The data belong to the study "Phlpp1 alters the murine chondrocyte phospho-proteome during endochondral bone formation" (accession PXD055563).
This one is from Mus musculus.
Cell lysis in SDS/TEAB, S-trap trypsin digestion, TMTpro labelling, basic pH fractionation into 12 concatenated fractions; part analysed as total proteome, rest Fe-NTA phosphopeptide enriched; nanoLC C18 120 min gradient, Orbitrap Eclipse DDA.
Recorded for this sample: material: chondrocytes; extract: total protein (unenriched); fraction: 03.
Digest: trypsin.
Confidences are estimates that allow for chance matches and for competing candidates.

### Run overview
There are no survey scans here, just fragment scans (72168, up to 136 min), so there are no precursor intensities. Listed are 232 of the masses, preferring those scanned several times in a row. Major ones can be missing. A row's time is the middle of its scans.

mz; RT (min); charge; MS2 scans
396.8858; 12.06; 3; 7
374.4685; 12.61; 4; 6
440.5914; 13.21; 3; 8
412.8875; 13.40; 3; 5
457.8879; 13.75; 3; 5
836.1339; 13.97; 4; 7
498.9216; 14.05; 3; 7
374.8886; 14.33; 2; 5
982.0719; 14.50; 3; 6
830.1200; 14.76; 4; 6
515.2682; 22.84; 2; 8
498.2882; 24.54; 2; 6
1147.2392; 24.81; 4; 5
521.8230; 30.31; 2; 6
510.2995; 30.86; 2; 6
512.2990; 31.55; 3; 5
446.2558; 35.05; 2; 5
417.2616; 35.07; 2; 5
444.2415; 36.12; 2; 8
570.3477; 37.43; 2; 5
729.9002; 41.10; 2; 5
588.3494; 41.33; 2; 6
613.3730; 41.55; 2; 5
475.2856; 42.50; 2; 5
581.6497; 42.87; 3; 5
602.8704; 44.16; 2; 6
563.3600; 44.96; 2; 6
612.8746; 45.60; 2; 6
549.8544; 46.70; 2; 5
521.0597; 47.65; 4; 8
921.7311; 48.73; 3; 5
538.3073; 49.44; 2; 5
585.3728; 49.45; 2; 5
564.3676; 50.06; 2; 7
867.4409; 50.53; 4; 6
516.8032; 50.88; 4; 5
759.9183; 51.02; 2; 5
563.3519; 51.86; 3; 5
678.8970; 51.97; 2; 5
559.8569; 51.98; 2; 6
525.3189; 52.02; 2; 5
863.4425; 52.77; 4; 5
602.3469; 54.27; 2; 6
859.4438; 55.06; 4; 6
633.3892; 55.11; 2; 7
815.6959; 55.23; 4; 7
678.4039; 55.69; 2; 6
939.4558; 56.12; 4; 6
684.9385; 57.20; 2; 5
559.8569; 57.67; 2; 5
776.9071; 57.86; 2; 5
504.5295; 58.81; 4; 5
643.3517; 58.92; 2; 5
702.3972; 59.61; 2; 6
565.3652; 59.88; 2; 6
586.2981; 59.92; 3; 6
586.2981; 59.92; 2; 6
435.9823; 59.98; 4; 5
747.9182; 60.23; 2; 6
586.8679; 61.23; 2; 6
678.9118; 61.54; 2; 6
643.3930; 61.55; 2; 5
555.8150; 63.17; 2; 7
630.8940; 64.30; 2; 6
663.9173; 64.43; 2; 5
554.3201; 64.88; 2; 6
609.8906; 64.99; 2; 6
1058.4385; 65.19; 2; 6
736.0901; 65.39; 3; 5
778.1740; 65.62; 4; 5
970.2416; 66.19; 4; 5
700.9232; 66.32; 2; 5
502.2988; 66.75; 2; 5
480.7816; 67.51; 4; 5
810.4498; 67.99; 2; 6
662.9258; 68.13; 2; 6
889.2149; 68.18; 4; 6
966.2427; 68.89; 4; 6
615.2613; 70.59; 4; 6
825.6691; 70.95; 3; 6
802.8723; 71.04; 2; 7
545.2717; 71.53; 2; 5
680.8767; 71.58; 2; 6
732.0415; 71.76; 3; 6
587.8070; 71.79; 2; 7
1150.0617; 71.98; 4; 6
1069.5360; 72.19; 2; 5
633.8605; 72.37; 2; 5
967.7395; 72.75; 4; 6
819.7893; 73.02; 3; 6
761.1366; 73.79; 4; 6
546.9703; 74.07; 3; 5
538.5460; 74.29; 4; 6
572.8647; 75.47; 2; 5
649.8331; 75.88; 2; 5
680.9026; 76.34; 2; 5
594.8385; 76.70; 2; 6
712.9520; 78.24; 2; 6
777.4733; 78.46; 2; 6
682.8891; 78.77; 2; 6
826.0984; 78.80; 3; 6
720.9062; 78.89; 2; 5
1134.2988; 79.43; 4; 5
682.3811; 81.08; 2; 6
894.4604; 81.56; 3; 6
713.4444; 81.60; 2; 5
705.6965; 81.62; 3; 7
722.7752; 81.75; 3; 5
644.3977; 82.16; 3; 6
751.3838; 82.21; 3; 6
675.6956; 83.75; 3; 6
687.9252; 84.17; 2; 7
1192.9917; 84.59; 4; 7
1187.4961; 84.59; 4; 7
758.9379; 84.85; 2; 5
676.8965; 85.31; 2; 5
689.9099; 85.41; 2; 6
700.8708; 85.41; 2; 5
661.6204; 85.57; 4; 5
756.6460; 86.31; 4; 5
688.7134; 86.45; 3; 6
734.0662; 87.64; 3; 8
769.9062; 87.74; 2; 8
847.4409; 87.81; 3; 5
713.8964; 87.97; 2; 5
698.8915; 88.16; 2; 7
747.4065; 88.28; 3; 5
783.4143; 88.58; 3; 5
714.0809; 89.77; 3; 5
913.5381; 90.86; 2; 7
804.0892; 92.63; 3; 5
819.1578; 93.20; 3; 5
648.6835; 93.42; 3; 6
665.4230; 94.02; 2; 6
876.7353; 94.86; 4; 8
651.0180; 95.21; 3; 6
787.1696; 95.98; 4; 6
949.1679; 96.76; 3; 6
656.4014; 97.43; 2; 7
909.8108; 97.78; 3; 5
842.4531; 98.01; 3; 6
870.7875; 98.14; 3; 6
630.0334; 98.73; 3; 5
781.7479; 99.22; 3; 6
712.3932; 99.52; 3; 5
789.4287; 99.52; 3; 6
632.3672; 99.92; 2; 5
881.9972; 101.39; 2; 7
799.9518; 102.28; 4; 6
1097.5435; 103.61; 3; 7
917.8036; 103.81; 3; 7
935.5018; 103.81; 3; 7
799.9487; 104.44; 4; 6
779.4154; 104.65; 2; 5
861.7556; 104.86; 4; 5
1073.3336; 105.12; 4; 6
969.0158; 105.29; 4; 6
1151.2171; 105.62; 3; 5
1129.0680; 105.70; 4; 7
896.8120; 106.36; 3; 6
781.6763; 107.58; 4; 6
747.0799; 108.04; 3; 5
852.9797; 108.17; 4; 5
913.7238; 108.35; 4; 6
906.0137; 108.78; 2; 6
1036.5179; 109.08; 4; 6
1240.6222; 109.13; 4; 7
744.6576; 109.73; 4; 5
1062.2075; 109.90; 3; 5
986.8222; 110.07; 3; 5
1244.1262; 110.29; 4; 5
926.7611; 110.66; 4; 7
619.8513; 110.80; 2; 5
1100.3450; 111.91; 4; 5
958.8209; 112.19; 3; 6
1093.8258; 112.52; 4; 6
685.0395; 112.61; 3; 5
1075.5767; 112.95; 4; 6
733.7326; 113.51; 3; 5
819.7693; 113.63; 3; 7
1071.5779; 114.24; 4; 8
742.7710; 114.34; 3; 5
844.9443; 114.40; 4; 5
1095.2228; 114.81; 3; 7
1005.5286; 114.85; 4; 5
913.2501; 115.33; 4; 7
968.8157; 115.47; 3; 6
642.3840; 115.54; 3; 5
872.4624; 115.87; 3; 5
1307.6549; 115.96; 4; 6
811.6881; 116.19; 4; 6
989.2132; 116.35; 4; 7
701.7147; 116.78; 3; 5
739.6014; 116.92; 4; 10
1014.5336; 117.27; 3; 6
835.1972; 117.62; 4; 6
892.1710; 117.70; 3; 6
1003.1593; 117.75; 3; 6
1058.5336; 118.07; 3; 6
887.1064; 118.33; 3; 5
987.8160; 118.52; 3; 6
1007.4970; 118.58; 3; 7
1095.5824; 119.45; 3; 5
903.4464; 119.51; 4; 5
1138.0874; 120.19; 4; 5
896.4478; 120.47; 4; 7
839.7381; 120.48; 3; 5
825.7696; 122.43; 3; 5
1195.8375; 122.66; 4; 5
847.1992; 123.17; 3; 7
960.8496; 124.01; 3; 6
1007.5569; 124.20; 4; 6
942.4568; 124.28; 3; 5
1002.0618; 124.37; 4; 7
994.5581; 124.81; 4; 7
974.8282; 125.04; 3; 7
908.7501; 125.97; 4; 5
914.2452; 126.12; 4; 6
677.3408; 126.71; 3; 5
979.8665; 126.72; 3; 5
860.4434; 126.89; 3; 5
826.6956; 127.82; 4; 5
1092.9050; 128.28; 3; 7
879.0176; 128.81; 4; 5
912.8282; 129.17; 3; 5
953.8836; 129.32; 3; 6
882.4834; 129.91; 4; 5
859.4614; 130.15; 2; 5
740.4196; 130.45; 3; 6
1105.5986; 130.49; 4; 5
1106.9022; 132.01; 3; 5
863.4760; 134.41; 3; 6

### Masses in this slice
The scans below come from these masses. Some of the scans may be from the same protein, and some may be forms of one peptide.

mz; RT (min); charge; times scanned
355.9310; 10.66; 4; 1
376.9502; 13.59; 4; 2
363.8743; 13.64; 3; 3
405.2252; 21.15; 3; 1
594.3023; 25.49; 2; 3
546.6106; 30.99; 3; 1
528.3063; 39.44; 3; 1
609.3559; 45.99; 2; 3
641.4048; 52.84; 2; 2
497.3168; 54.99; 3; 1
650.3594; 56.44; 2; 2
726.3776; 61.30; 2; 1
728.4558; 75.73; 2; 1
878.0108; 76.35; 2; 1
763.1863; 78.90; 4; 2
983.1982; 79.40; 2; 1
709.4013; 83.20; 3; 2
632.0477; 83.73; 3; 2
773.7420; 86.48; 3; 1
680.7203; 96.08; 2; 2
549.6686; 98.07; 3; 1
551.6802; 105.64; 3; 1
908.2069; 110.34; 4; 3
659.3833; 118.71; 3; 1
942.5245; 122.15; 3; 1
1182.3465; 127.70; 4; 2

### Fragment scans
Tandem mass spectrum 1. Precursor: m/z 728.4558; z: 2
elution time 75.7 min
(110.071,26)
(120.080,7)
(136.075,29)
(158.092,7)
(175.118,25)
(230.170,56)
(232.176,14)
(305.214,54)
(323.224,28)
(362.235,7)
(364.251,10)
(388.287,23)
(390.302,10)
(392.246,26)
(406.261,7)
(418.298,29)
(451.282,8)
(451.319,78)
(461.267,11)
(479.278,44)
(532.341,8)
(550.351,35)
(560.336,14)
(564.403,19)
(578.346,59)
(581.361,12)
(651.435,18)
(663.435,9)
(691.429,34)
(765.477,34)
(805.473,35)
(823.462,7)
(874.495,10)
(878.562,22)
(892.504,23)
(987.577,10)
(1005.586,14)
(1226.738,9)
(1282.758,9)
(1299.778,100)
Interpreted peaks:
- y1 +K(tmtpro), 451.319
- y2 +L, 564.403
- y3 +S, 651.435
- y4 +N, 765.477
- y5 +I, 878.562
- b1 +(tmtpro)-S, 392.246
- b2 +S, 479.278
- b3 +V, 578.346
- b4 +I, 691.429
- b5 +N, 805.473
- b6 +S, 892.504
- b7 +L, 1005.586
- b2-H2O, 461.267
- b3-H2O, 560.336
- b6-H2O, 874.495
- b7-H2O, 987.577
- a1, 364.251
- a2, 451.282
- a3, 550.351
- a4, 663.435
- intact tag, 305.214
Ranked matches: {"(tmtpro)-SSVINSLK(tmtpro)": "99%"}
Protein: Guanine nucleotide-binding protein-like 3 (Gnl3, Q8CI11)

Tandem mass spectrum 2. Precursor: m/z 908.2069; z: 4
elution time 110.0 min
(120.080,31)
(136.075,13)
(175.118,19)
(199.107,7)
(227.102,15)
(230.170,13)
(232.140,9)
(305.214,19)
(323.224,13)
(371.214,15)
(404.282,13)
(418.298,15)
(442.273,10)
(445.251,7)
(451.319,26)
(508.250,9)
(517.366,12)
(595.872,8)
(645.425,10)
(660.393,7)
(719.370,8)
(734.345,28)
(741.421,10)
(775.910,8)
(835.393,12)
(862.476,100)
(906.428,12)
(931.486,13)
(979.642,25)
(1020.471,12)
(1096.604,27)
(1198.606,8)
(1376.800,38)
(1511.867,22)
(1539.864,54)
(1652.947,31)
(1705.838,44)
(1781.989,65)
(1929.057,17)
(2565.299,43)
Interpreted peaks:
- y1 +R, 175.118
- y2 +G, 232.140
- y4 +FE, 508.250
- y6 +PE, 734.345
- y7 +T, 835.393
- y8 +A, 906.428
- y9 +N, 1020.471
- b1 +(tmtpro)-L, 418.298
- b3 +EK(tmtpro), 979.642
- b5 2+ +PN, 595.872
- b6 2+ +E, 660.393
- b7 +G, 1376.800
- b8 +Y, 1539.864
- b9 +L, 1652.947
- b10 +E, 1781.989
- b11 +F, 1929.057
- a8, 1511.867
- internal TP, 199.107
- internal PE, 227.102
- immonium F, 120.080
- immonium Y, 136.075
- intact tag, 305.214
Ranked matches: {"(tmtpro)-LEK(tmtpro)PNEGYLEFFVDC(cam)SANATPEFEGR selected as M+2": "99%"}
Protein: Exosome complex exonuclease RRP42 (Exosc7, Q9D0M0)

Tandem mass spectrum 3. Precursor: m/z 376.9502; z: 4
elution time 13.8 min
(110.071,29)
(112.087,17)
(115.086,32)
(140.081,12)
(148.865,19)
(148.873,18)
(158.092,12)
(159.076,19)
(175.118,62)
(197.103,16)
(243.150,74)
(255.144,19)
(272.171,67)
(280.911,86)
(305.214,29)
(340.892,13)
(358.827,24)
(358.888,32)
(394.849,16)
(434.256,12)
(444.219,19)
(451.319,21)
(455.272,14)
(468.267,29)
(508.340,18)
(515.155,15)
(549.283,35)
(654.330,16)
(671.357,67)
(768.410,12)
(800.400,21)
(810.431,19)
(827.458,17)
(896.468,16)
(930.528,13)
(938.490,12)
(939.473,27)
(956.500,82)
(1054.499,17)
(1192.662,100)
Interpreted peaks:
- y1 +R, 175.118
- y2 +P, 272.171
- y4 2+ +GR, 243.150
- y6 +GE, 671.357
- y7 +R, 827.458
- y8 +E, 956.500
- b1 +(tmtpro)-E, 434.256
- b2 +D, 549.283
- y1-NH3, 158.092
- y2-NH3, 255.144
- y4-NH3, 468.267
- y6-NH3, 654.330
- y7-NH3, 810.431
- y8-H2O, 938.490
- y8-NH3, 939.473
- y9-NH3, 1054.499
- immonium R-NH3, 112.087
- intact tag, 305.214
Ranked matches: {"(tmtpro)-EDERGEGRPR": "99%"}
Protein: Calmodulin-regulated spectrin-associated protein 1 (Camsap1, A2AHC3)

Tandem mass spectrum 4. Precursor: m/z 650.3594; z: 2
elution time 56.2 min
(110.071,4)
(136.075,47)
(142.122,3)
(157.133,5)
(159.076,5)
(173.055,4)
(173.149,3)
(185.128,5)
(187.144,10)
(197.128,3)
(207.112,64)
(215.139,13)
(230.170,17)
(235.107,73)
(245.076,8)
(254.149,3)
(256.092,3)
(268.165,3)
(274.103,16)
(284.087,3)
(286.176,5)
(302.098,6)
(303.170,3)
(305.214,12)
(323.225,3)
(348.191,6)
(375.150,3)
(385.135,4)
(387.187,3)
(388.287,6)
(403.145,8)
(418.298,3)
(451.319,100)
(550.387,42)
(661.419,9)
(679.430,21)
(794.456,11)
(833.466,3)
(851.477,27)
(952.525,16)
Interpreted peaks:
- y1 +K(tmtpro), 451.319
- y2 +V, 550.387
- y3 +E, 679.430
- y4 +D, 794.456
- y5 +G, 851.477
- y6 +T, 952.525
- b2 +YA, 235.107
- b3 +L, 348.191
- y3-H2O, 661.419
- y5-H2O, 833.466
- a2, 207.112
- internal AL-CO, 157.133
- internal TG, 159.076
- internal GD, 173.055
- internal AL, 185.128
- internal LT-CO, 187.144
- internal LT-H2O, 197.128
- internal LT, 215.139
- internal DE, 245.076
- internal TGD-H2O, 256.092
- internal ALT-H2O, 268.165
- internal TGD, 274.103
- internal GDE-H2O, 284.087
- internal ALT, 286.176
- internal GDE, 302.098
- internal LTGD, 387.187
- internal TGDE, 403.145
- immonium Y, 136.075
- intact tag, 305.214
Ranked matches: {"YALTGDEVK(tmtpro)": "99%"}
Protein: Small ribosomal subunit protein eS4 (Rps4x, P62702)

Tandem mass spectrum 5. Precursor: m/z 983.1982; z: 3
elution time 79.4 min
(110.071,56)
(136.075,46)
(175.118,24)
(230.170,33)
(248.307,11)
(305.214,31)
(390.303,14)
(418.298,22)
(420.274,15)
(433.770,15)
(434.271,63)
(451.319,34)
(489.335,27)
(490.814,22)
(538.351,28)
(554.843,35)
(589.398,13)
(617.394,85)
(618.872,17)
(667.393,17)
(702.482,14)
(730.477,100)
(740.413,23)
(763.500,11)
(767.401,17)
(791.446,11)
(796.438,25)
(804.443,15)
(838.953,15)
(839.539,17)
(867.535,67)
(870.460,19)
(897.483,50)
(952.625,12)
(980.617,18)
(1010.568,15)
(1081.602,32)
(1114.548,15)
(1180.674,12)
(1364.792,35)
Interpreted peaks:
- y1 +K(tmtpro), 451.319
- y2 +S, 538.351
- y3 +E, 667.393
- y4 +E, 796.438
- y5 +T, 897.483
- y6 +I, 1010.568
- y7 +A, 1081.602
- y8 +V, 1180.674
- b1 +(tmtpro)-L, 418.298
- b2 +A, 489.335
- b3 +Q, 617.394
- b4 +I, 730.477
- b5 +H, 867.535
- b5 2+, 434.271
- b6 +I, 980.617
- b6 2+, 490.814
- b7 2+ +Q, 554.843
- b8 2+ +Q, 618.872
- b9 +Q, 1364.792
- b10 2+ +D, 740.413
- b11 2+ +Q, 804.443
- a1, 390.303
- a3, 589.398
- a4, 702.482
- a5, 839.539
- a6, 952.625
- immonium H, 110.071
- intact tag, 305.214
Ranked matches: {"(tmtpro)-LAQIHIQQQDQC(cam)VAITEESK(tmtpro)": "99%"}
Protein: Dynactin subunit 3 (Dctn3, Q9Z0Y1)

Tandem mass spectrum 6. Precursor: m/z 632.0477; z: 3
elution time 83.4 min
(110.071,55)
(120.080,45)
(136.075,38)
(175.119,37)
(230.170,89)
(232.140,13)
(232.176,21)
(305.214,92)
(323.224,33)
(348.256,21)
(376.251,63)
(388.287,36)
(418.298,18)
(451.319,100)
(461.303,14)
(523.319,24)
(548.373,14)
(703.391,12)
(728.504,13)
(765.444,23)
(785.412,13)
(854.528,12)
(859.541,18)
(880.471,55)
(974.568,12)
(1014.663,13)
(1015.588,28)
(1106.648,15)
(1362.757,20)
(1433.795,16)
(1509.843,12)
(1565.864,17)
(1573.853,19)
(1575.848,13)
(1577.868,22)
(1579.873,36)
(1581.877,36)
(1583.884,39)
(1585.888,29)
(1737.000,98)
Interpreted peaks:
- y1 +K(tmtpro), 451.319
- y3 +MK(tmtpro), 1014.663
- b1 +(tmtpro)-A, 376.251
- b2 +F, 523.319
- b4 +LE, 765.444
- b5 +D, 880.471
- a1, 348.256
- immonium F, 120.080
- intact tag, 305.214
Ranked matches: {"(tmtpro)-AFLEDMK(tmtpro)K(tmtpro)": "99%"}
Protein: THUMP domain-containing protein 1 (Thumpd1, Q99J36)

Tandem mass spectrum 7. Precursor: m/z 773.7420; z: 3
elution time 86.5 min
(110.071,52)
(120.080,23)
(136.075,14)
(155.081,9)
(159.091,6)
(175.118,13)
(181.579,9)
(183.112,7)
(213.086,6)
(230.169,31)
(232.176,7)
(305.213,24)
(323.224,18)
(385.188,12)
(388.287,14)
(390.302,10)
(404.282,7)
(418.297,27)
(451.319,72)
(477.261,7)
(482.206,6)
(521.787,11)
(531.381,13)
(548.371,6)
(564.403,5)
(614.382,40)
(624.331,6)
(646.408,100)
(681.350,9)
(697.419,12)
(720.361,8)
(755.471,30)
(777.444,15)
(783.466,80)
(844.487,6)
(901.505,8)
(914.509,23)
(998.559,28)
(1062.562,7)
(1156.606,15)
Interpreted peaks:
- y1 +K(tmtpro), 451.319
- y2 +Y, 614.382
- y6, 1062.562
- b1 +(tmtpro)-L, 418.297
- b2 +L, 531.381
- b3 +D, 646.408
- b4 +H, 783.466
- b5 +M, 914.509
- b6 2+ +Q, 521.787
- b7 +N, 1156.606
- y3-CH4SO, 697.419
- y4-CH4SO, 844.487
- y5-CH4SO, 901.505
- y6-CH4SO, 998.559
- a1, 390.302
- a4, 755.471
- internal PG, 155.081
- immonium H, 110.071
- immonium F, 120.080
- immonium Y, 136.075
- intact tag, 305.213
Ranked matches: {"(tmtpro)-LLDHMQNTPGFM(ox)YK(tmtpro)": "99%"}
Protein: ATP-dependent RNA helicase DDX18 (Ddx18, Q8K363)

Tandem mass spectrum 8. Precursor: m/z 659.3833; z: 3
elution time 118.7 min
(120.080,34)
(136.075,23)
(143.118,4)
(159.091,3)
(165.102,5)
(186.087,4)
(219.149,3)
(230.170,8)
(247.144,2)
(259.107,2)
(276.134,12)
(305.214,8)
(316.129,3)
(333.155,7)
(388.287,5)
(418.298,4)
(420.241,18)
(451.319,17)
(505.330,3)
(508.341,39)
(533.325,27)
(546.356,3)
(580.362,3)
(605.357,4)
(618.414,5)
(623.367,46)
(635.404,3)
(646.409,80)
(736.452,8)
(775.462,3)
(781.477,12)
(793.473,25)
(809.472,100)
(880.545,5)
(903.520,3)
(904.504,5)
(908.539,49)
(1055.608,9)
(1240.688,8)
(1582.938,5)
Interpreted peaks:
- y1 +K(tmtpro), 451.319
- y2 +G, 508.341
- y3 +D, 623.367
- y4 +I, 736.452
- y5 +G, 793.473
- b1 +(tmtpro)-D, 420.241
- b2 +I, 533.325
- b3 +L, 646.409
- b4 +Y, 809.472
- b5 +V, 908.539
- b6 +F, 1055.608
- b8 +QG, 1240.688
- y3-H2O, 605.357
- y5-H2O, 775.462
- y6-H2O, 903.520
- y6-NH3, 904.504
- a2, 505.330
- a3, 618.414
- a4, 781.477
- a5, 880.545
- internal QG, 186.087
- internal VF-CO, 219.149
- internal VF, 247.144
- internal FQ, 276.134
- internal FQG, 333.155
- immonium F, 120.080
- immonium Y, 136.075
- intact tag, 305.214
Ranked matches: {"(tmtpro)-DILYVFQGIDGK(tmtpro)": "99%"}
Protein: Gamma-tubulin complex component 3 (Tubgcp3, P58854)

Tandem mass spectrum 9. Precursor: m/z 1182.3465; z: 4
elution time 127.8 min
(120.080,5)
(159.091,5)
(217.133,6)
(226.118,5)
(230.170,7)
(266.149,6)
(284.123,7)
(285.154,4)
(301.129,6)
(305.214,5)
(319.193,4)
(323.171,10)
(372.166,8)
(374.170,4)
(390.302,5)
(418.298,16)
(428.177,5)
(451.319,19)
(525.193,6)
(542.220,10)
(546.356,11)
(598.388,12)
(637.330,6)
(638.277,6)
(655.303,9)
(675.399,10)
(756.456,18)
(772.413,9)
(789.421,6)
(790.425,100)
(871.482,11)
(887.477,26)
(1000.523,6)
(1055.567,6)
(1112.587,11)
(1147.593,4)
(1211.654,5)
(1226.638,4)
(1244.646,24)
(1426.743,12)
Interpreted peaks:
- y1 +K(tmtpro), 451.319
- y2 +F, 598.388
- y4 +GT, 756.456
- y5 +D, 871.482
- y6 +E, 1000.523
- y7 +F, 1147.593
- y8 +P, 1244.646
- b1 +(tmtpro)-L, 418.298
- b2 +Q, 546.356
- b3 +E, 675.399
- b4 +D, 790.425
- b5 +P, 887.477
- b7 +PA, 1055.567
- b8 +G, 1112.587
- b9 +V, 1211.654
- b12 +SGA, 1426.743
- y8-H2O, 1226.638
- b4-H2O, 772.413
- a1, 390.302
- internal PAG, 226.118
- internal PPA, 266.149
- internal GPE, 284.123
- internal NAV, 285.154
- internal WN, 301.129
- internal PPAG, 323.171
- internal WNA, 372.166
- internal PFE, 374.170
- internal PSEN, 428.177
- internal PSENN, 542.220
- internal PSENNI, 655.303
- immonium F, 120.080
- immonium W, 159.091
- intact tag, 305.214
Ranked matches: {"(tmtpro)-LQEDPPAGVSGAPSENNIMVWNAVIFGPEGTPFEDGTFK(tmtpro)": "90%"}
Protein: Ubiquitin-conjugating enzyme E2 A (Ube2a, Q9Z255)

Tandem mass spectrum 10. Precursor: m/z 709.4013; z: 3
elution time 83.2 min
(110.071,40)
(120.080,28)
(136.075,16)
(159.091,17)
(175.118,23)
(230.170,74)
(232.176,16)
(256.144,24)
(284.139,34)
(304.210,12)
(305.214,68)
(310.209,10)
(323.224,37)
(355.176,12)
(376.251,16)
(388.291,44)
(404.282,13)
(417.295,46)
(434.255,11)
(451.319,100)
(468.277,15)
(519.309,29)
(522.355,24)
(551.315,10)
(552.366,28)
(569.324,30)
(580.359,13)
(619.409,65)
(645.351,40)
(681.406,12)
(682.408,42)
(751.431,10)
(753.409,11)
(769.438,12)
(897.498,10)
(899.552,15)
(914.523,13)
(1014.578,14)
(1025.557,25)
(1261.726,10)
Interpreted peaks:
- y1 +K(tmtpro), 451.319
- y2 +A, 522.355
- y3 +P, 619.409
- y3 2+, 310.209
- b1 +(tmtpro)-Y, 468.277
- b2 +T, 569.324
- b3 +L, 682.408
- b4 +S, 769.438
- b5 +Q, 897.498
- b6 +Q, 1025.557
- b4-H2O, 751.431
- internal PWA, 355.176
- immonium Y, 136.075
- immonium W, 159.091
- intact tag, 305.214
Ranked matches: {"(tmtpro)-YTLSQQPWAQPAK(tmtpro)": "99%"}
Protein: Conserved oligomeric Golgi complex subunit 3 (Cog3, Q8CI04)

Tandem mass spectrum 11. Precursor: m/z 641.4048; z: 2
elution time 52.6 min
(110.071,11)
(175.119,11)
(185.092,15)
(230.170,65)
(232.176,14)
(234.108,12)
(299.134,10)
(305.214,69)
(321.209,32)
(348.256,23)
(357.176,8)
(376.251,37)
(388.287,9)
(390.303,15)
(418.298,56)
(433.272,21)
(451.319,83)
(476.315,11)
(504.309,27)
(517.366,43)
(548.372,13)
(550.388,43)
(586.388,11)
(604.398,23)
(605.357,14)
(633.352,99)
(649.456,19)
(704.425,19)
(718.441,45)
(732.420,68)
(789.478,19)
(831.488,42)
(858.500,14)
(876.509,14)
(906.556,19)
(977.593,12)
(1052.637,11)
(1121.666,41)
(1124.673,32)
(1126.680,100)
Interpreted peaks:
- y1 +K(tmtpro), 451.319
- y2 +V, 550.388
- y3 +V, 649.456
- y6 +GAE, 906.556
- b1 +(tmtpro)-A, 376.251
- b2 +G, 433.272
- b3 +A, 504.309
- b4 +E, 633.352
- b5 +V, 732.420
- b6 +V, 831.488
- a1, 348.256
- a3, 476.315
- a4, 605.357
- a5, 704.425
- internal GAEV, 357.176
- intact tag, 305.214
Ranked matches: {"(tmtpro)-AGAEVVK(tmtpro)": "99%"}
Protein: Tyrosine--tRNA ligase, cytoplasmic (Yars1, Q91WQ3)

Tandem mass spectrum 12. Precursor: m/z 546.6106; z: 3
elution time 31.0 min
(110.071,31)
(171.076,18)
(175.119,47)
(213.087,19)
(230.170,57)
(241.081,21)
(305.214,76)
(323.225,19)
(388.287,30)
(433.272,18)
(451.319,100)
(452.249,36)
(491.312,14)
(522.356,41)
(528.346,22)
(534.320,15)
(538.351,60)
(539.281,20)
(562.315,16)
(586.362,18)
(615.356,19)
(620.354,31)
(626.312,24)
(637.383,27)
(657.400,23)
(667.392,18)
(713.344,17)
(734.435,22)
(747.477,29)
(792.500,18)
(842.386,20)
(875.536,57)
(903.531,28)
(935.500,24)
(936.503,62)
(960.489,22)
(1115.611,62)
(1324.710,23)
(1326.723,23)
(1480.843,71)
Interpreted peaks:
- y1 +K(tmtpro), 451.319
- y2 +S, 538.351
- y3 +E, 667.392
- b1 +(tmtpro)-M(ox), 452.249
- b2 +S, 539.281
- b3 +S, 626.312
- b4 +S, 713.344
- b5 +E, 842.386
- b3-CH4SO, 562.315
- intact tag, 305.214
Ranked matches: {"(tmtpro)-M(ox)SSSEEESK(tmtpro)": "99%"}
Protein: Tyrosine--tRNA ligase, cytoplasmic (Yars1, Q91WQ3)

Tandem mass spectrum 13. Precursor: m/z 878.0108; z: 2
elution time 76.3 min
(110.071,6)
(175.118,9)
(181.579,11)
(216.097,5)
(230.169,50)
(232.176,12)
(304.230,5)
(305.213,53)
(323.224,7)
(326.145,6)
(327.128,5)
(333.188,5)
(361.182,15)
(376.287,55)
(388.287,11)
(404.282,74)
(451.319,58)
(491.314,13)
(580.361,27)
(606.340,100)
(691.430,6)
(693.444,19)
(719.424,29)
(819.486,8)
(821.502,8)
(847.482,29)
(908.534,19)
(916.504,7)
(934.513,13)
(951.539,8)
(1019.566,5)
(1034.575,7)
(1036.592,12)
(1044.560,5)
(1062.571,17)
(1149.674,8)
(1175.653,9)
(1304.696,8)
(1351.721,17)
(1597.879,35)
Interpreted peaks:
- y1 +K(tmtpro), 451.319
- y2 +E, 580.361
- y3 +L, 693.444
- y4 +Q, 821.502
- y5 +S, 908.534
- y6 +Q, 1036.592
- y7 +I, 1149.674
- b1 +(tmtpro)-V, 404.282
- b2 +S, 491.314
- b3 +D, 606.340
- b4 +I, 719.424
- b5 +Q, 847.482
- b6 +S, 934.513
- b7 +Q, 1062.571
- b8 +L, 1175.653
- b9 +E, 1304.696
- y6-NH3, 1019.566
- b6-H2O, 916.504
- b7-H2O, 1044.560
- a1, 376.287
- a4, 691.430
- a5, 819.486
- a7, 1034.575
- internal QS, 216.097
- intact tag, 305.213
Ranked matches: {"(tmtpro)-VSDIQSQLEK(tmtpro)": "99%"}
Protein: ATP-dependent RNA helicase DDX18 (Ddx18, Q8K363)

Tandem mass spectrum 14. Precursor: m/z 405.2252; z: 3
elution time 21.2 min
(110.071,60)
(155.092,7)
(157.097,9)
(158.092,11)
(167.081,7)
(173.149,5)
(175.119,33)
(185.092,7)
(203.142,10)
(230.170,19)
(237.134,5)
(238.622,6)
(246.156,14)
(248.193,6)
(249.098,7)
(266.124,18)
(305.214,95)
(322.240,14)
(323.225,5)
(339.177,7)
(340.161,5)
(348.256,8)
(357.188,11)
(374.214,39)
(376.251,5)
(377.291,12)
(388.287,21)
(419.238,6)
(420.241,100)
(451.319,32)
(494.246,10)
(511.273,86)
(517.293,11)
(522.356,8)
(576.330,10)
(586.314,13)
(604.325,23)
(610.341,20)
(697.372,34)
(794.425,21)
Interpreted peaks:
- y1 +R, 175.119
- y2 +A, 246.156
- y3 +Q, 374.214
- y4 +H, 511.273
- y5 +V, 610.341
- y6 +S, 697.372
- y7 +P, 794.425
- b1 +(tmtpro)-D, 420.241
- b2 +P, 517.293
- b3 +S, 604.325
- y1-NH3, 158.092
- y3-NH3, 357.188
- y4-NH3, 494.246
- b3-H2O, 586.314
- a3, 576.330
- internal PS-CO, 157.097
- internal PS-H2O, 167.081
- internal PS, 185.092
- internal VH, 237.134
- internal HQ, 266.124
- immonium H, 110.071
- intact tag, 305.214
Ranked matches: {"(tmtpro)-DPSVHQAR": "99%"}
Protein: Tetratricopeptide repeat protein 1 (Ttc1, Q91Z38)

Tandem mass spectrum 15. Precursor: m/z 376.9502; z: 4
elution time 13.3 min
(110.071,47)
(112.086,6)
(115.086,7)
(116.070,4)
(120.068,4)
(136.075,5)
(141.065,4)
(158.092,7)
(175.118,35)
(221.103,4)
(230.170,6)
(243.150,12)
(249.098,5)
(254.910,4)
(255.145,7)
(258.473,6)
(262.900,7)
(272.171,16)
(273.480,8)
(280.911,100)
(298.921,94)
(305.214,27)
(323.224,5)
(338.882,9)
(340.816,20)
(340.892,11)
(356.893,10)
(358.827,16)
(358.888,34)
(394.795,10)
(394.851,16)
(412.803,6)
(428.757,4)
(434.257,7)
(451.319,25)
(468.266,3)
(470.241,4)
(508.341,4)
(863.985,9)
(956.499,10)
The same precursor as scan 3. Shared peaks include scan 3's b1, y1, y2, y4 2+ and y8.
Interpreted peaks:
- y1 +R, 175.118
- y2 +P, 272.171
- y4 2+ +GR, 243.150
- y8, 956.499
- b1 +(tmtpro)-E, 434.257
- y1-NH3, 158.092
- y2-NH3, 255.145
- y4-NH3, 468.266
- y8-NH3 2+, 470.241
- immonium R-NH3, 112.086
- intact tag, 305.214
Ranked matches: {"(tmtpro)-EDERGEGRPR": "99%"}
Protein: Calmodulin-regulated spectrin-associated protein 1 (Camsap1, A2AHC3)

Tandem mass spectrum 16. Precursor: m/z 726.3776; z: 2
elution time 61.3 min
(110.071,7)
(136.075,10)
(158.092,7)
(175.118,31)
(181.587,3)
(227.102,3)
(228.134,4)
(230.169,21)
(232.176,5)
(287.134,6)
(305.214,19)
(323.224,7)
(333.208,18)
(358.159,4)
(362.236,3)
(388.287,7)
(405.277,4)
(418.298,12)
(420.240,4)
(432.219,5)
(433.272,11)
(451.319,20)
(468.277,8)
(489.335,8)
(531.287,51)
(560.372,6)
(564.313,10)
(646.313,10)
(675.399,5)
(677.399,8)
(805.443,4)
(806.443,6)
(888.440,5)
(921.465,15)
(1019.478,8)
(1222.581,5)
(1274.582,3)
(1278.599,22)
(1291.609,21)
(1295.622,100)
Interpreted peaks:
- y1 +R, 175.118
- y3 +QE, 432.219
- y4 +V, 531.287
- y5 +D, 646.313
- y7 +LE, 888.440
- y8 +M, 1019.478
- b1 +(tmtpro)-Q, 433.272
- b2 +M, 564.313
- b3 +L, 677.399
- b4 +E, 806.443
- b5 +D, 921.465
- y1-NH3, 158.092
- y2-NH3, 287.134
- a1, 405.277
- internal LED, 358.159
- intact tag, 305.214
Ranked matches: {"(tmtpro)-QMLEDVQER": "99%"}
Protein: Conserved oligomeric Golgi complex subunit 3 (Cog3, Q8CI04)

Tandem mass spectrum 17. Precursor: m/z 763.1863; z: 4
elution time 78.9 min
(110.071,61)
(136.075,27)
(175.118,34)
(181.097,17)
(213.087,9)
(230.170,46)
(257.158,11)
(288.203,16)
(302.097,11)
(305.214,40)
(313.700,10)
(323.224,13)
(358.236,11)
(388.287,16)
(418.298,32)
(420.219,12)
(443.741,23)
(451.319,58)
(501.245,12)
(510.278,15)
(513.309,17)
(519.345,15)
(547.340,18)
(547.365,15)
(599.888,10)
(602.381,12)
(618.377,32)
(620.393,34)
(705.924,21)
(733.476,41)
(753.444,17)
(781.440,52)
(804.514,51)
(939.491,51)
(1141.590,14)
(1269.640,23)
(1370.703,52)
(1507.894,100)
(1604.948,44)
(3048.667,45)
Interpreted peaks:
- y1 +K(tmtpro), 451.319
- y5 2+, 599.888
- y7 2+ +PD, 705.924
- y8 +P, 1507.894
- y9 +P, 1604.948
- b1 +(tmtpro)-L, 418.298
- b2 +T, 519.345
- b3 +T, 620.393
- b4 +L, 733.476
- b5 +A, 804.514
- y4-H2O 2+, 547.365
- b3-H2O, 602.381
- internal N(deam)GE, 302.097
- intact tag, 305.214
Ranked matches: {"(tmtpro)-LTTLAN(deam)GEAAPTPPPDSEVK(tmtpro)K(tmtpro)": "90%"}
Protein: ATP-dependent RNA helicase DDX18 (Ddx18, Q8K363)

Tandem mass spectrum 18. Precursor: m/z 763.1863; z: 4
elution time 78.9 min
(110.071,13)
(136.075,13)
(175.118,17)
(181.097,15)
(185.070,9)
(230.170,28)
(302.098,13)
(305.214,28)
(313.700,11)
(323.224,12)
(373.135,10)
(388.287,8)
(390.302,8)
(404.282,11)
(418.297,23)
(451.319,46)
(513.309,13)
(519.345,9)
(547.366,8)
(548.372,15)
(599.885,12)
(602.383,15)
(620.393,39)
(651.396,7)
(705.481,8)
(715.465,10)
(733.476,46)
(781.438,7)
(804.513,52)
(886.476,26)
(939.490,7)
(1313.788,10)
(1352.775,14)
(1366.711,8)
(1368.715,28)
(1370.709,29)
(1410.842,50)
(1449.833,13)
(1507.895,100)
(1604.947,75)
The same precursor as scan 17 and at about the same time. The peaks in common include that scan's b2, b3, b4, b5, y1, y5 2+, y8 and y9.
Interpreted peaks:
- y1 +K(tmtpro), 451.319
- y5 2+, 599.885
- y6 +D, 1313.788
- y7 +P, 1410.842
- y8 +P, 1507.895
- y9 +P, 1604.947
- b1 +(tmtpro)-L, 418.297
- b2 +T, 519.345
- b3 +T, 620.393
- b4 +L, 733.476
- b5 +A, 804.513
- y4-H2O 2+, 547.366
- b3-H2O, 602.383
- b4-H2O, 715.465
- a1, 390.302
- a4, 705.481
- internal N(deam)GE, 302.098
- internal AN(deam)GE, 373.135
- intact tag, 305.214
Ranked matches: {"(tmtpro)-LTTLAN(deam)GEAAPTPPPDSEVK(tmtpro)K(tmtpro)": "75%"}
Protein: ATP-dependent RNA helicase DDX18 (Ddx18, Q8K363), if the peptide is right

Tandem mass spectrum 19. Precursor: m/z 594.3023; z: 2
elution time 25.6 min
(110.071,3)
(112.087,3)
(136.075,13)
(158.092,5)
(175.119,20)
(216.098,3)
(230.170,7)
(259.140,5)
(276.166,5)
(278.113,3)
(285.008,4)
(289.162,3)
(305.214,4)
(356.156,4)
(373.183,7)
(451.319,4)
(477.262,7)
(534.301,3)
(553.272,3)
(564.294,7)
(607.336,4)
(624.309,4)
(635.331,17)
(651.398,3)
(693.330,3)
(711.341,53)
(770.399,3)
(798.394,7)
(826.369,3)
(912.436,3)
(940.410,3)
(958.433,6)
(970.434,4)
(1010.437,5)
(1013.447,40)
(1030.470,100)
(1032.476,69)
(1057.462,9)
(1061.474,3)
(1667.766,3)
Interpreted peaks:
- y1 +R, 175.119
- y2 +T, 276.166
- y4 +YN, 553.272
- y5 +A, 624.309
- y6 +S, 711.341
- y7 +D, 826.369
- b2 +(tmtpro)-GD, 477.262
- b3 +S, 564.294
- b4 +A, 635.331
- b5 +Y, 798.394
- b6 +N, 912.436
- y1-NH3, 158.092
- y2-NH3, 259.140
- y3-NH3, 373.183
- y6-H2O, 693.330
- a4, 607.336
- a5, 770.399
- immonium R-NH3, 112.087
- immonium Y, 136.075
- intact tag, 305.214
Ranked matches: {"(tmtpro)-GDSAYNTR": "99%"}
Protein: Integrin alpha-1 (Itga1, Q3V3R4)

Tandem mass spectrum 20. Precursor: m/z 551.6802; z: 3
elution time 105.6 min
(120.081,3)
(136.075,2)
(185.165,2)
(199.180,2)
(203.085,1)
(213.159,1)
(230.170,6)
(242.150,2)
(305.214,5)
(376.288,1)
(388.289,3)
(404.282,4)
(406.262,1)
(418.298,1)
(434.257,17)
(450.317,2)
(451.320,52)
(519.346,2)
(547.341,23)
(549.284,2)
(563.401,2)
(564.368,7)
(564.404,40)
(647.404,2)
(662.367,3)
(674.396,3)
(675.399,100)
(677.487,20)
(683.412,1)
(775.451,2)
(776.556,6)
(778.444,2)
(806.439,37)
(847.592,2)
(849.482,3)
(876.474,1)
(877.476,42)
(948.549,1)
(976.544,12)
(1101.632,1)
Interpreted peaks:
- y1 +K(tmtpro), 451.320
- y2 +L, 564.404
- y3 +L, 677.487
- y4 +V, 776.556
- y5 +A, 847.592
- b1 +(tmtpro)-E, 434.257
- b2 +I, 547.341
- b3 +Q, 675.399
- b4 +M, 806.439
- b5 +A, 877.476
- b6 +V, 976.544
- a1, 406.262
- a2, 519.346
- a3, 647.404
- a4, 778.444
- a5, 849.482
- a6, 948.549
- internal VL-CO, 185.165
- internal MA, 203.085
- internal VL, 213.159
- internal IQ, 242.150
- intact tag, 305.214
Ranked matches: {"(tmtpro)-EIQMAVLLK(tmtpro)": "99%"}
Protein: Proteasome assembly chaperone 2 (Psmg2, Q9EST4)

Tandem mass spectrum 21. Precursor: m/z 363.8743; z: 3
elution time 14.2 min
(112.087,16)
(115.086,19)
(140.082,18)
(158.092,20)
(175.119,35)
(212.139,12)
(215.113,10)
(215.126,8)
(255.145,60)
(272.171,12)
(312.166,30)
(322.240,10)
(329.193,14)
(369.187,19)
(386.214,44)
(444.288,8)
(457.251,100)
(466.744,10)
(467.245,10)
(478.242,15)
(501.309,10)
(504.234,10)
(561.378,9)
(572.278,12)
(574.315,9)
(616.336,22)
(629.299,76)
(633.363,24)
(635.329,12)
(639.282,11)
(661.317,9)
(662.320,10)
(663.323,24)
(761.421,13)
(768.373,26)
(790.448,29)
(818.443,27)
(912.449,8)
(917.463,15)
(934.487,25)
Interpreted peaks:
- y1 +R, 175.119
- y2 +P, 272.171
- y3 +G, 329.193
- y4 +G, 386.214
- y5 +A, 457.251
- y6 +D, 572.278
- y7 +G, 629.299
- b3 +(tmtpro)-RGD, 633.363
- b5 +AG, 761.421
- b6 +G, 818.443
- y1-NH3, 158.092
- y2-NH3, 255.145
- y3-NH3, 312.166
- y4-NH3, 369.187
- b2-NH3, 501.309
- b3-NH3, 616.336
- a6, 790.448
- immonium R-NH3, 112.087
Ranked matches: {"(tmtpro)-RGDAGGPR": "99%"}
Protein: THUMP domain-containing protein 1 (Thumpd1, Q99J36)

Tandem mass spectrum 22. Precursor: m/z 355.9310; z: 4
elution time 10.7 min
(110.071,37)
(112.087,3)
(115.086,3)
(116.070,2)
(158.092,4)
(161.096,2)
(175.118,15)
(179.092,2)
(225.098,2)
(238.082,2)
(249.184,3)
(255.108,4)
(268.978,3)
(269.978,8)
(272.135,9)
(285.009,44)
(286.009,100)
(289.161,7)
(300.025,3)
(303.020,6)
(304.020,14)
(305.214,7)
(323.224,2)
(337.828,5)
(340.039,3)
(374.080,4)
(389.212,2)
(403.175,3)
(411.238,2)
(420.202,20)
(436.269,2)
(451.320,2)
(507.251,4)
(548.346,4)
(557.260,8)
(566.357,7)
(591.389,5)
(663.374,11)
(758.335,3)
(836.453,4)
Interpreted peaks:
- y1 +R, 175.118
- y2 +N, 289.161
- y3 +M, 420.202
- y4 +H, 557.260
- y6 +NS, 758.335
- b2 +(tmtpro)-SR, 548.346
- b3 +N(deam), 663.374
- b4 2+ +N, 389.212
- y1-NH3, 158.092
- y2-NH3, 272.135
- y3-NH3, 403.175
- immonium H, 110.071
- immonium R-NH3, 112.087
- intact tag, 305.214
Ranked matches: {"(tmtpro)-SRN(deam)NSHMNR": "98%"}
Protein: THUMP domain-containing protein 1 (Thumpd1, Q99J36)

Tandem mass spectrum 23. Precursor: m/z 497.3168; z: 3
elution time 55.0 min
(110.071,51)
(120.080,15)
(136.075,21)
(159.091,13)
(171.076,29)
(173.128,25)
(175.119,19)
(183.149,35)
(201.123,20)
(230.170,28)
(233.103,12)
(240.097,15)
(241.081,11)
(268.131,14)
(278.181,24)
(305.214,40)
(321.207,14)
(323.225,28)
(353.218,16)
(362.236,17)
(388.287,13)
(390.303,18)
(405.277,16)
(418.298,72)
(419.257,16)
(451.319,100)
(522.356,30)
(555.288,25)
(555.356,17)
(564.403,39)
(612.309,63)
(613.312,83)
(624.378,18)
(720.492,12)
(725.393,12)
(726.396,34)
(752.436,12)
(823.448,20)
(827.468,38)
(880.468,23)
Interpreted peaks:
- y1 +K(tmtpro), 451.319
- y2 +L, 564.403
- y4 +GV, 720.492
- b1 +(tmtpro)-L, 418.298
- b2 +H, 555.356
- b2 2+, 278.181
- b5 +SQG, 827.468
- b3-H2O, 624.378
- b4-H2O, 752.436
- a1, 390.303
- immonium H, 110.071
- intact tag, 305.214
Ranked matches: {"(tmtpro)-LHSQGVLK(tmtpro)": "99%"}
Protein: Gamma-tubulin complex component 3 (Tubgcp3, P58854)

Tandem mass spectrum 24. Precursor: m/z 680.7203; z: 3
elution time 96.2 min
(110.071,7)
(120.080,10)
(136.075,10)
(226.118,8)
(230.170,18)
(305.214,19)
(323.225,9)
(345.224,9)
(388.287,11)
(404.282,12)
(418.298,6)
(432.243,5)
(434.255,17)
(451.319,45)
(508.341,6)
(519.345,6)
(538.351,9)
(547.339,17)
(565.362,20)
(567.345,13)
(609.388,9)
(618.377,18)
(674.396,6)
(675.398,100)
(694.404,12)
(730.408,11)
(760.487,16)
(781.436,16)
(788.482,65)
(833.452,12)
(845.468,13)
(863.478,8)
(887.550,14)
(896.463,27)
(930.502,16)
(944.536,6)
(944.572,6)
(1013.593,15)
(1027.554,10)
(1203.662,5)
Interpreted peaks:
- y1 +K(tmtpro), 451.319
- y2 +N, 565.362
- y3 +E, 694.404
- y4 +S, 781.436
- y5 +N(deam), 896.463
- b1 +(tmtpro)-E, 434.255
- b2 +L, 547.339
- b3 +A, 618.377
- b4 +G, 675.398
- b5 +I, 788.482
- b6 +V, 887.550
- b7 +G, 944.572
- b8-H2O, 1013.593
- a2, 519.345
- a5, 760.487
- intact tag, 305.214
Ranked matches: {"(tmtpro)-ELAGIVGSLN(deam)SENK(tmtpro)": "99%"}
Protein: THUMP domain-containing protein 1 (Thumpd1, Q99J36)

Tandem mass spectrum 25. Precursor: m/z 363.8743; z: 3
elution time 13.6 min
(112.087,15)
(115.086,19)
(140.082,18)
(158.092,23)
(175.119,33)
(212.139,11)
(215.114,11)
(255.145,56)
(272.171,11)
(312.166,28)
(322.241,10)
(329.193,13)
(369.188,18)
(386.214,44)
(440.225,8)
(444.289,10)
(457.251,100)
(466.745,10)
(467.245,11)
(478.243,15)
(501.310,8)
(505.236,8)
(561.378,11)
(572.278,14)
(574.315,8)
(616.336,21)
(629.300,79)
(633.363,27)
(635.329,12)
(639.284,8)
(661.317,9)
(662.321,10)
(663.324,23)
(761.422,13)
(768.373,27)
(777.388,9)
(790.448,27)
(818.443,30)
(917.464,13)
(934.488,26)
The same precursor as scan 21. Recurring here: scan 21's b6, y1, y2, y3, y4, y5, y6 and y7.
Interpreted peaks:
- y1 +R, 175.119
- y2 +P, 272.171
- y3 +G, 329.193
- y4 +G, 386.214
- y5 +A, 457.251
- y6 +D, 572.278
- y7 +G, 629.300
- b3 +(tmtpro)-RGD, 633.363
- b5 +AG, 761.422
- b6 +G, 818.443
- y1-NH3, 158.092
- y2-NH3, 255.145
- y3-NH3, 312.166
- y4-NH3, 369.188
- y5-NH3, 440.225
- b2-NH3, 501.310
- b3-NH3, 616.336
- a6, 790.448
- immonium R-NH3, 112.087
Ranked matches: {"(tmtpro)-RGDAGGPR": "99%"}
Protein: THUMP domain-containing protein 1 (Thumpd1, Q99J36)

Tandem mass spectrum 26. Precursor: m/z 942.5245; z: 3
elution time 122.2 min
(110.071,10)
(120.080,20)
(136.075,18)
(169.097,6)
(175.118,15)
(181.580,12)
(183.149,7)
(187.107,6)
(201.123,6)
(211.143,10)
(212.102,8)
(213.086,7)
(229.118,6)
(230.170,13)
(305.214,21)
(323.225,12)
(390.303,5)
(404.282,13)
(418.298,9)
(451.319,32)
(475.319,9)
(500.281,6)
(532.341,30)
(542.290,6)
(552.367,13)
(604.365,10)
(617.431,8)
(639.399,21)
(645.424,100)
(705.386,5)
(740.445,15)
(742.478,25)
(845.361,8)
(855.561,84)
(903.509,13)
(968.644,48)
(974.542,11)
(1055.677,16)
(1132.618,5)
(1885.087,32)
Interpreted peaks:
- y1 +K(tmtpro), 451.319
- y2 +T, 552.367
- y3 +S, 639.399
- y4 +T, 740.445
- y5 +Y, 903.509
- y6 +A, 974.542
- y8 +SA, 1132.618
- b1 +(tmtpro)-V, 404.282
- b2 +A, 475.319
- b3 +G, 532.341
- b4 +L, 645.424
- b5 +P, 742.478
- b6 +L, 855.561
- b7 +I, 968.644
- b8 +S, 1055.677
- a4, 617.431
- internal VS-H2O, 169.097
- internal LP-CO, 183.149
- internal VS, 187.107
- internal IS, 201.123
- internal LP, 211.143
- immonium Y, 136.075
- intact tag, 305.214
Ranked matches: {"(tmtpro)-VAGLPLISSTYGMVSAAYTSTK(tmtpro)": "99%"}
Protein: Perilipin-3 (Plin3, Q9DBG5)

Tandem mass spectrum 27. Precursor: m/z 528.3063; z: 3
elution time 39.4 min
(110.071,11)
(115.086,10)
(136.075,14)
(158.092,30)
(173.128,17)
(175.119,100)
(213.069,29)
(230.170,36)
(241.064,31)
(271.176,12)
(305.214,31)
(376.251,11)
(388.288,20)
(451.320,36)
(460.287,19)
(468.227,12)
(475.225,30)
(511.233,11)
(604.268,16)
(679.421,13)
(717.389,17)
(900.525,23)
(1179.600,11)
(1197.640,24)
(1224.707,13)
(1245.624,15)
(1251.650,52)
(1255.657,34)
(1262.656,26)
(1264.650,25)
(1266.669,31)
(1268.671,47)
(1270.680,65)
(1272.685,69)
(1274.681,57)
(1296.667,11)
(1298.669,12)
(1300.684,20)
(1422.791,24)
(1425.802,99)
Interpreted peaks:
- y1 +R, 175.119
- y4 +GNE, 475.225
- y5 +E, 604.268
- y1-NH3, 158.092
- intact tag, 305.214
Ranked matches: {"(tmtpro)-LK(tmtpro)EEGNER": "90%"}
Protein: Tetratricopeptide repeat protein 1 (Ttc1, Q91Z38)

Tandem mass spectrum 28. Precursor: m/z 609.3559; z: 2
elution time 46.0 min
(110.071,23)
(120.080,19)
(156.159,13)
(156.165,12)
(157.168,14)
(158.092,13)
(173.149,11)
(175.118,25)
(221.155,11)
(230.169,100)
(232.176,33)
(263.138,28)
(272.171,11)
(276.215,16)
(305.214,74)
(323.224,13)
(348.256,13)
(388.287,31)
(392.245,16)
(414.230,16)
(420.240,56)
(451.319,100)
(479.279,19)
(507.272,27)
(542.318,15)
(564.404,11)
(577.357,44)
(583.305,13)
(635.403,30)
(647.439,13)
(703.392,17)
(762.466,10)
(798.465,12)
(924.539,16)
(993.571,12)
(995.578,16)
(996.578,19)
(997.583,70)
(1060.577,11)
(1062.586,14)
Interpreted peaks: nothing assigned
Ranked matches: unassigned

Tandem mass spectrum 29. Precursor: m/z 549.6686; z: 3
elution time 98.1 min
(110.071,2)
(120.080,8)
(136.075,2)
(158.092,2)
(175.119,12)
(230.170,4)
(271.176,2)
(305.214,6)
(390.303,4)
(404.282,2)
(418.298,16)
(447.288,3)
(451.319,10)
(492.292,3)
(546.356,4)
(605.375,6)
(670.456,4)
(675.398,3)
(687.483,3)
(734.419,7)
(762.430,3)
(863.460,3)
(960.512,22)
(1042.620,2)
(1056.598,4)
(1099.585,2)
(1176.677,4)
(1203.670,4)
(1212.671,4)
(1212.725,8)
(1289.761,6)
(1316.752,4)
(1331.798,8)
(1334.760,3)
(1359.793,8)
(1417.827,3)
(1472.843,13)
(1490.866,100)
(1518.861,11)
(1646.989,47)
Interpreted peaks:
- y1 +R, 175.119
- y4 +GFL, 492.292
- y5 +L, 605.375
- y6 +E, 734.419
- y7 +E, 863.460
- y8 +P, 960.512
- b1 +(tmtpro)-I, 418.298
- b3 +LR, 687.483
- b6 +PEE, 1042.620
- b8 +LG, 1212.725
- b9 +F, 1359.793
- y1-NH3, 158.092
- y2-NH3, 271.176
- y9-NH3, 1099.585
- y10-NH3, 1212.671
- b3-NH3, 670.456
- a1, 390.303
- a9, 1331.798
- parent, 1646.989
- immonium F, 120.080
- intact tag, 305.214
Ranked matches: {"(tmtpro)-ILRPEELGFLR": "99%"}
Protein: ATP-dependent RNA helicase DDX18 (Ddx18, Q8K363)

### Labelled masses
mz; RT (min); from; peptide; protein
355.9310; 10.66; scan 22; (tmtpro)-SRN(deam)NSHMNR; Thumpd1
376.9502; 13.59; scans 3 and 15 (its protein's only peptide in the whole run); (tmtpro)-EDERGEGRPR; Camsap1 (rests on one peptide)
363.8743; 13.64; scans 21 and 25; (tmtpro)-RGDAGGPR; Thumpd1
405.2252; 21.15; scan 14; (tmtpro)-DPSVHQAR; Ttc1
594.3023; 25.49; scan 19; (tmtpro)-GDSAYNTR; Itga1
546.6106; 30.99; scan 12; (tmtpro)-M(ox)SSSEEESK(tmtpro); Yars1
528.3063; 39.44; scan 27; (tmtpro)-LK(tmtpro)EEGNER; Ttc1
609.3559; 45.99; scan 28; unlabelled; -
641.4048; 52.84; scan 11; (tmtpro)-AGAEVVK(tmtpro); Yars1
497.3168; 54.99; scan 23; (tmtpro)-LHSQGVLK(tmtpro); Tubgcp3
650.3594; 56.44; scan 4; YALTGDEVK(tmtpro); Rps4x
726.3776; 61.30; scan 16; (tmtpro)-QMLEDVQER; Cog3
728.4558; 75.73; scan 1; (tmtpro)-SSVINSLK(tmtpro); Gnl3
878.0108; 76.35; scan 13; (tmtpro)-VSDIQSQLEK(tmtpro); Ddx18
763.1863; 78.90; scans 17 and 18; (tmtpro)-LTTLAN(deam)GEAAPTPPPDSEVK(tmtpro)K(tmtpro); Ddx18
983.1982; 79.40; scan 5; (tmtpro)-LAQIHIQQQDQC(cam)VAITEESK(tmtpro); Dctn3
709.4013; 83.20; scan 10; (tmtpro)-YTLSQQPWAQPAK(tmtpro); Cog3
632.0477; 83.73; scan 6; (tmtpro)-AFLEDMK(tmtpro)K(tmtpro); Thumpd1
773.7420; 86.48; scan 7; (tmtpro)-LLDHMQNTPGFM(ox)YK(tmtpro); Ddx18
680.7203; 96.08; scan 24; (tmtpro)-ELAGIVGSLN(deam)SENK(tmtpro); Thumpd1
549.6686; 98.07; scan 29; (tmtpro)-ILRPEELGFLR; Ddx18
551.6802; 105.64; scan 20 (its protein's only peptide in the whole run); (tmtpro)-EIQMAVLLK(tmtpro); Psmg2 (rests on one peptide)
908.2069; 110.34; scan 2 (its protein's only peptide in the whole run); (tmtpro)-LEK(tmtpro)PNEGYLEFFVDC(cam)SANATPEFEGR selected as M+2; Exosc7 (rests on one peptide)
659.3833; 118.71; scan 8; (tmtpro)-DILYVFQGIDGK(tmtpro); Tubgcp3
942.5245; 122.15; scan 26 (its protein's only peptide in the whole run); (tmtpro)-VAGLPLISSTYGMVSAAYTSTK(tmtpro); Plin3 (rests on one peptide)
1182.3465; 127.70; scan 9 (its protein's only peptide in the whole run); (tmtpro)-LQEDPPAGVSGAPSENNIMVWNAVIFGPEGTPFEDGTFK(tmtpro); Ube2a (rests on one peptide)

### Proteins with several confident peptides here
- Scans 6, 21, 22, 24 and 25: 4 peptides of THUMP domain-containing protein 1 (Thumpd1, Q99J36). These scans cover residues 30-37, 171-178, 202-210 and 216-229 of its 350 residues.
- Scans 7, 13, 17 and 29: 4 peptides of ATP-dependent RNA helicase DDX18 (Ddx18, Q8K363). These scans cover residues 90-110, 302-315, 519-529 and 548-557 of its 660 residues. Scan 18 may belong here too.
- Scans 8 and 23: 2 peptides of Gamma-tubulin complex component 3 (Tubgcp3, P58854). These scans cover residues 81-88 and 251-262 of its 905 residues.
- Scans 10 and 16: 2 peptides of Conserved oligomeric Golgi complex subunit 3 (Cog3, Q8CI04). These scans cover residues 447-455 and 725-737 of its 820 residues.
- Scans 11 and 12: 2 peptides of Tyrosine--tRNA ligase, cytoplasmic (Yars1, Q91WQ3). These scans cover residues 148-154 and 223-231 of its 528 residues.
- Scans 14 and 27: 2 peptides of Tetratricopeptide repeat protein 1 (Ttc1, Q91Z38). These scans cover residues 119-126 and 219-226 of its 292 residues.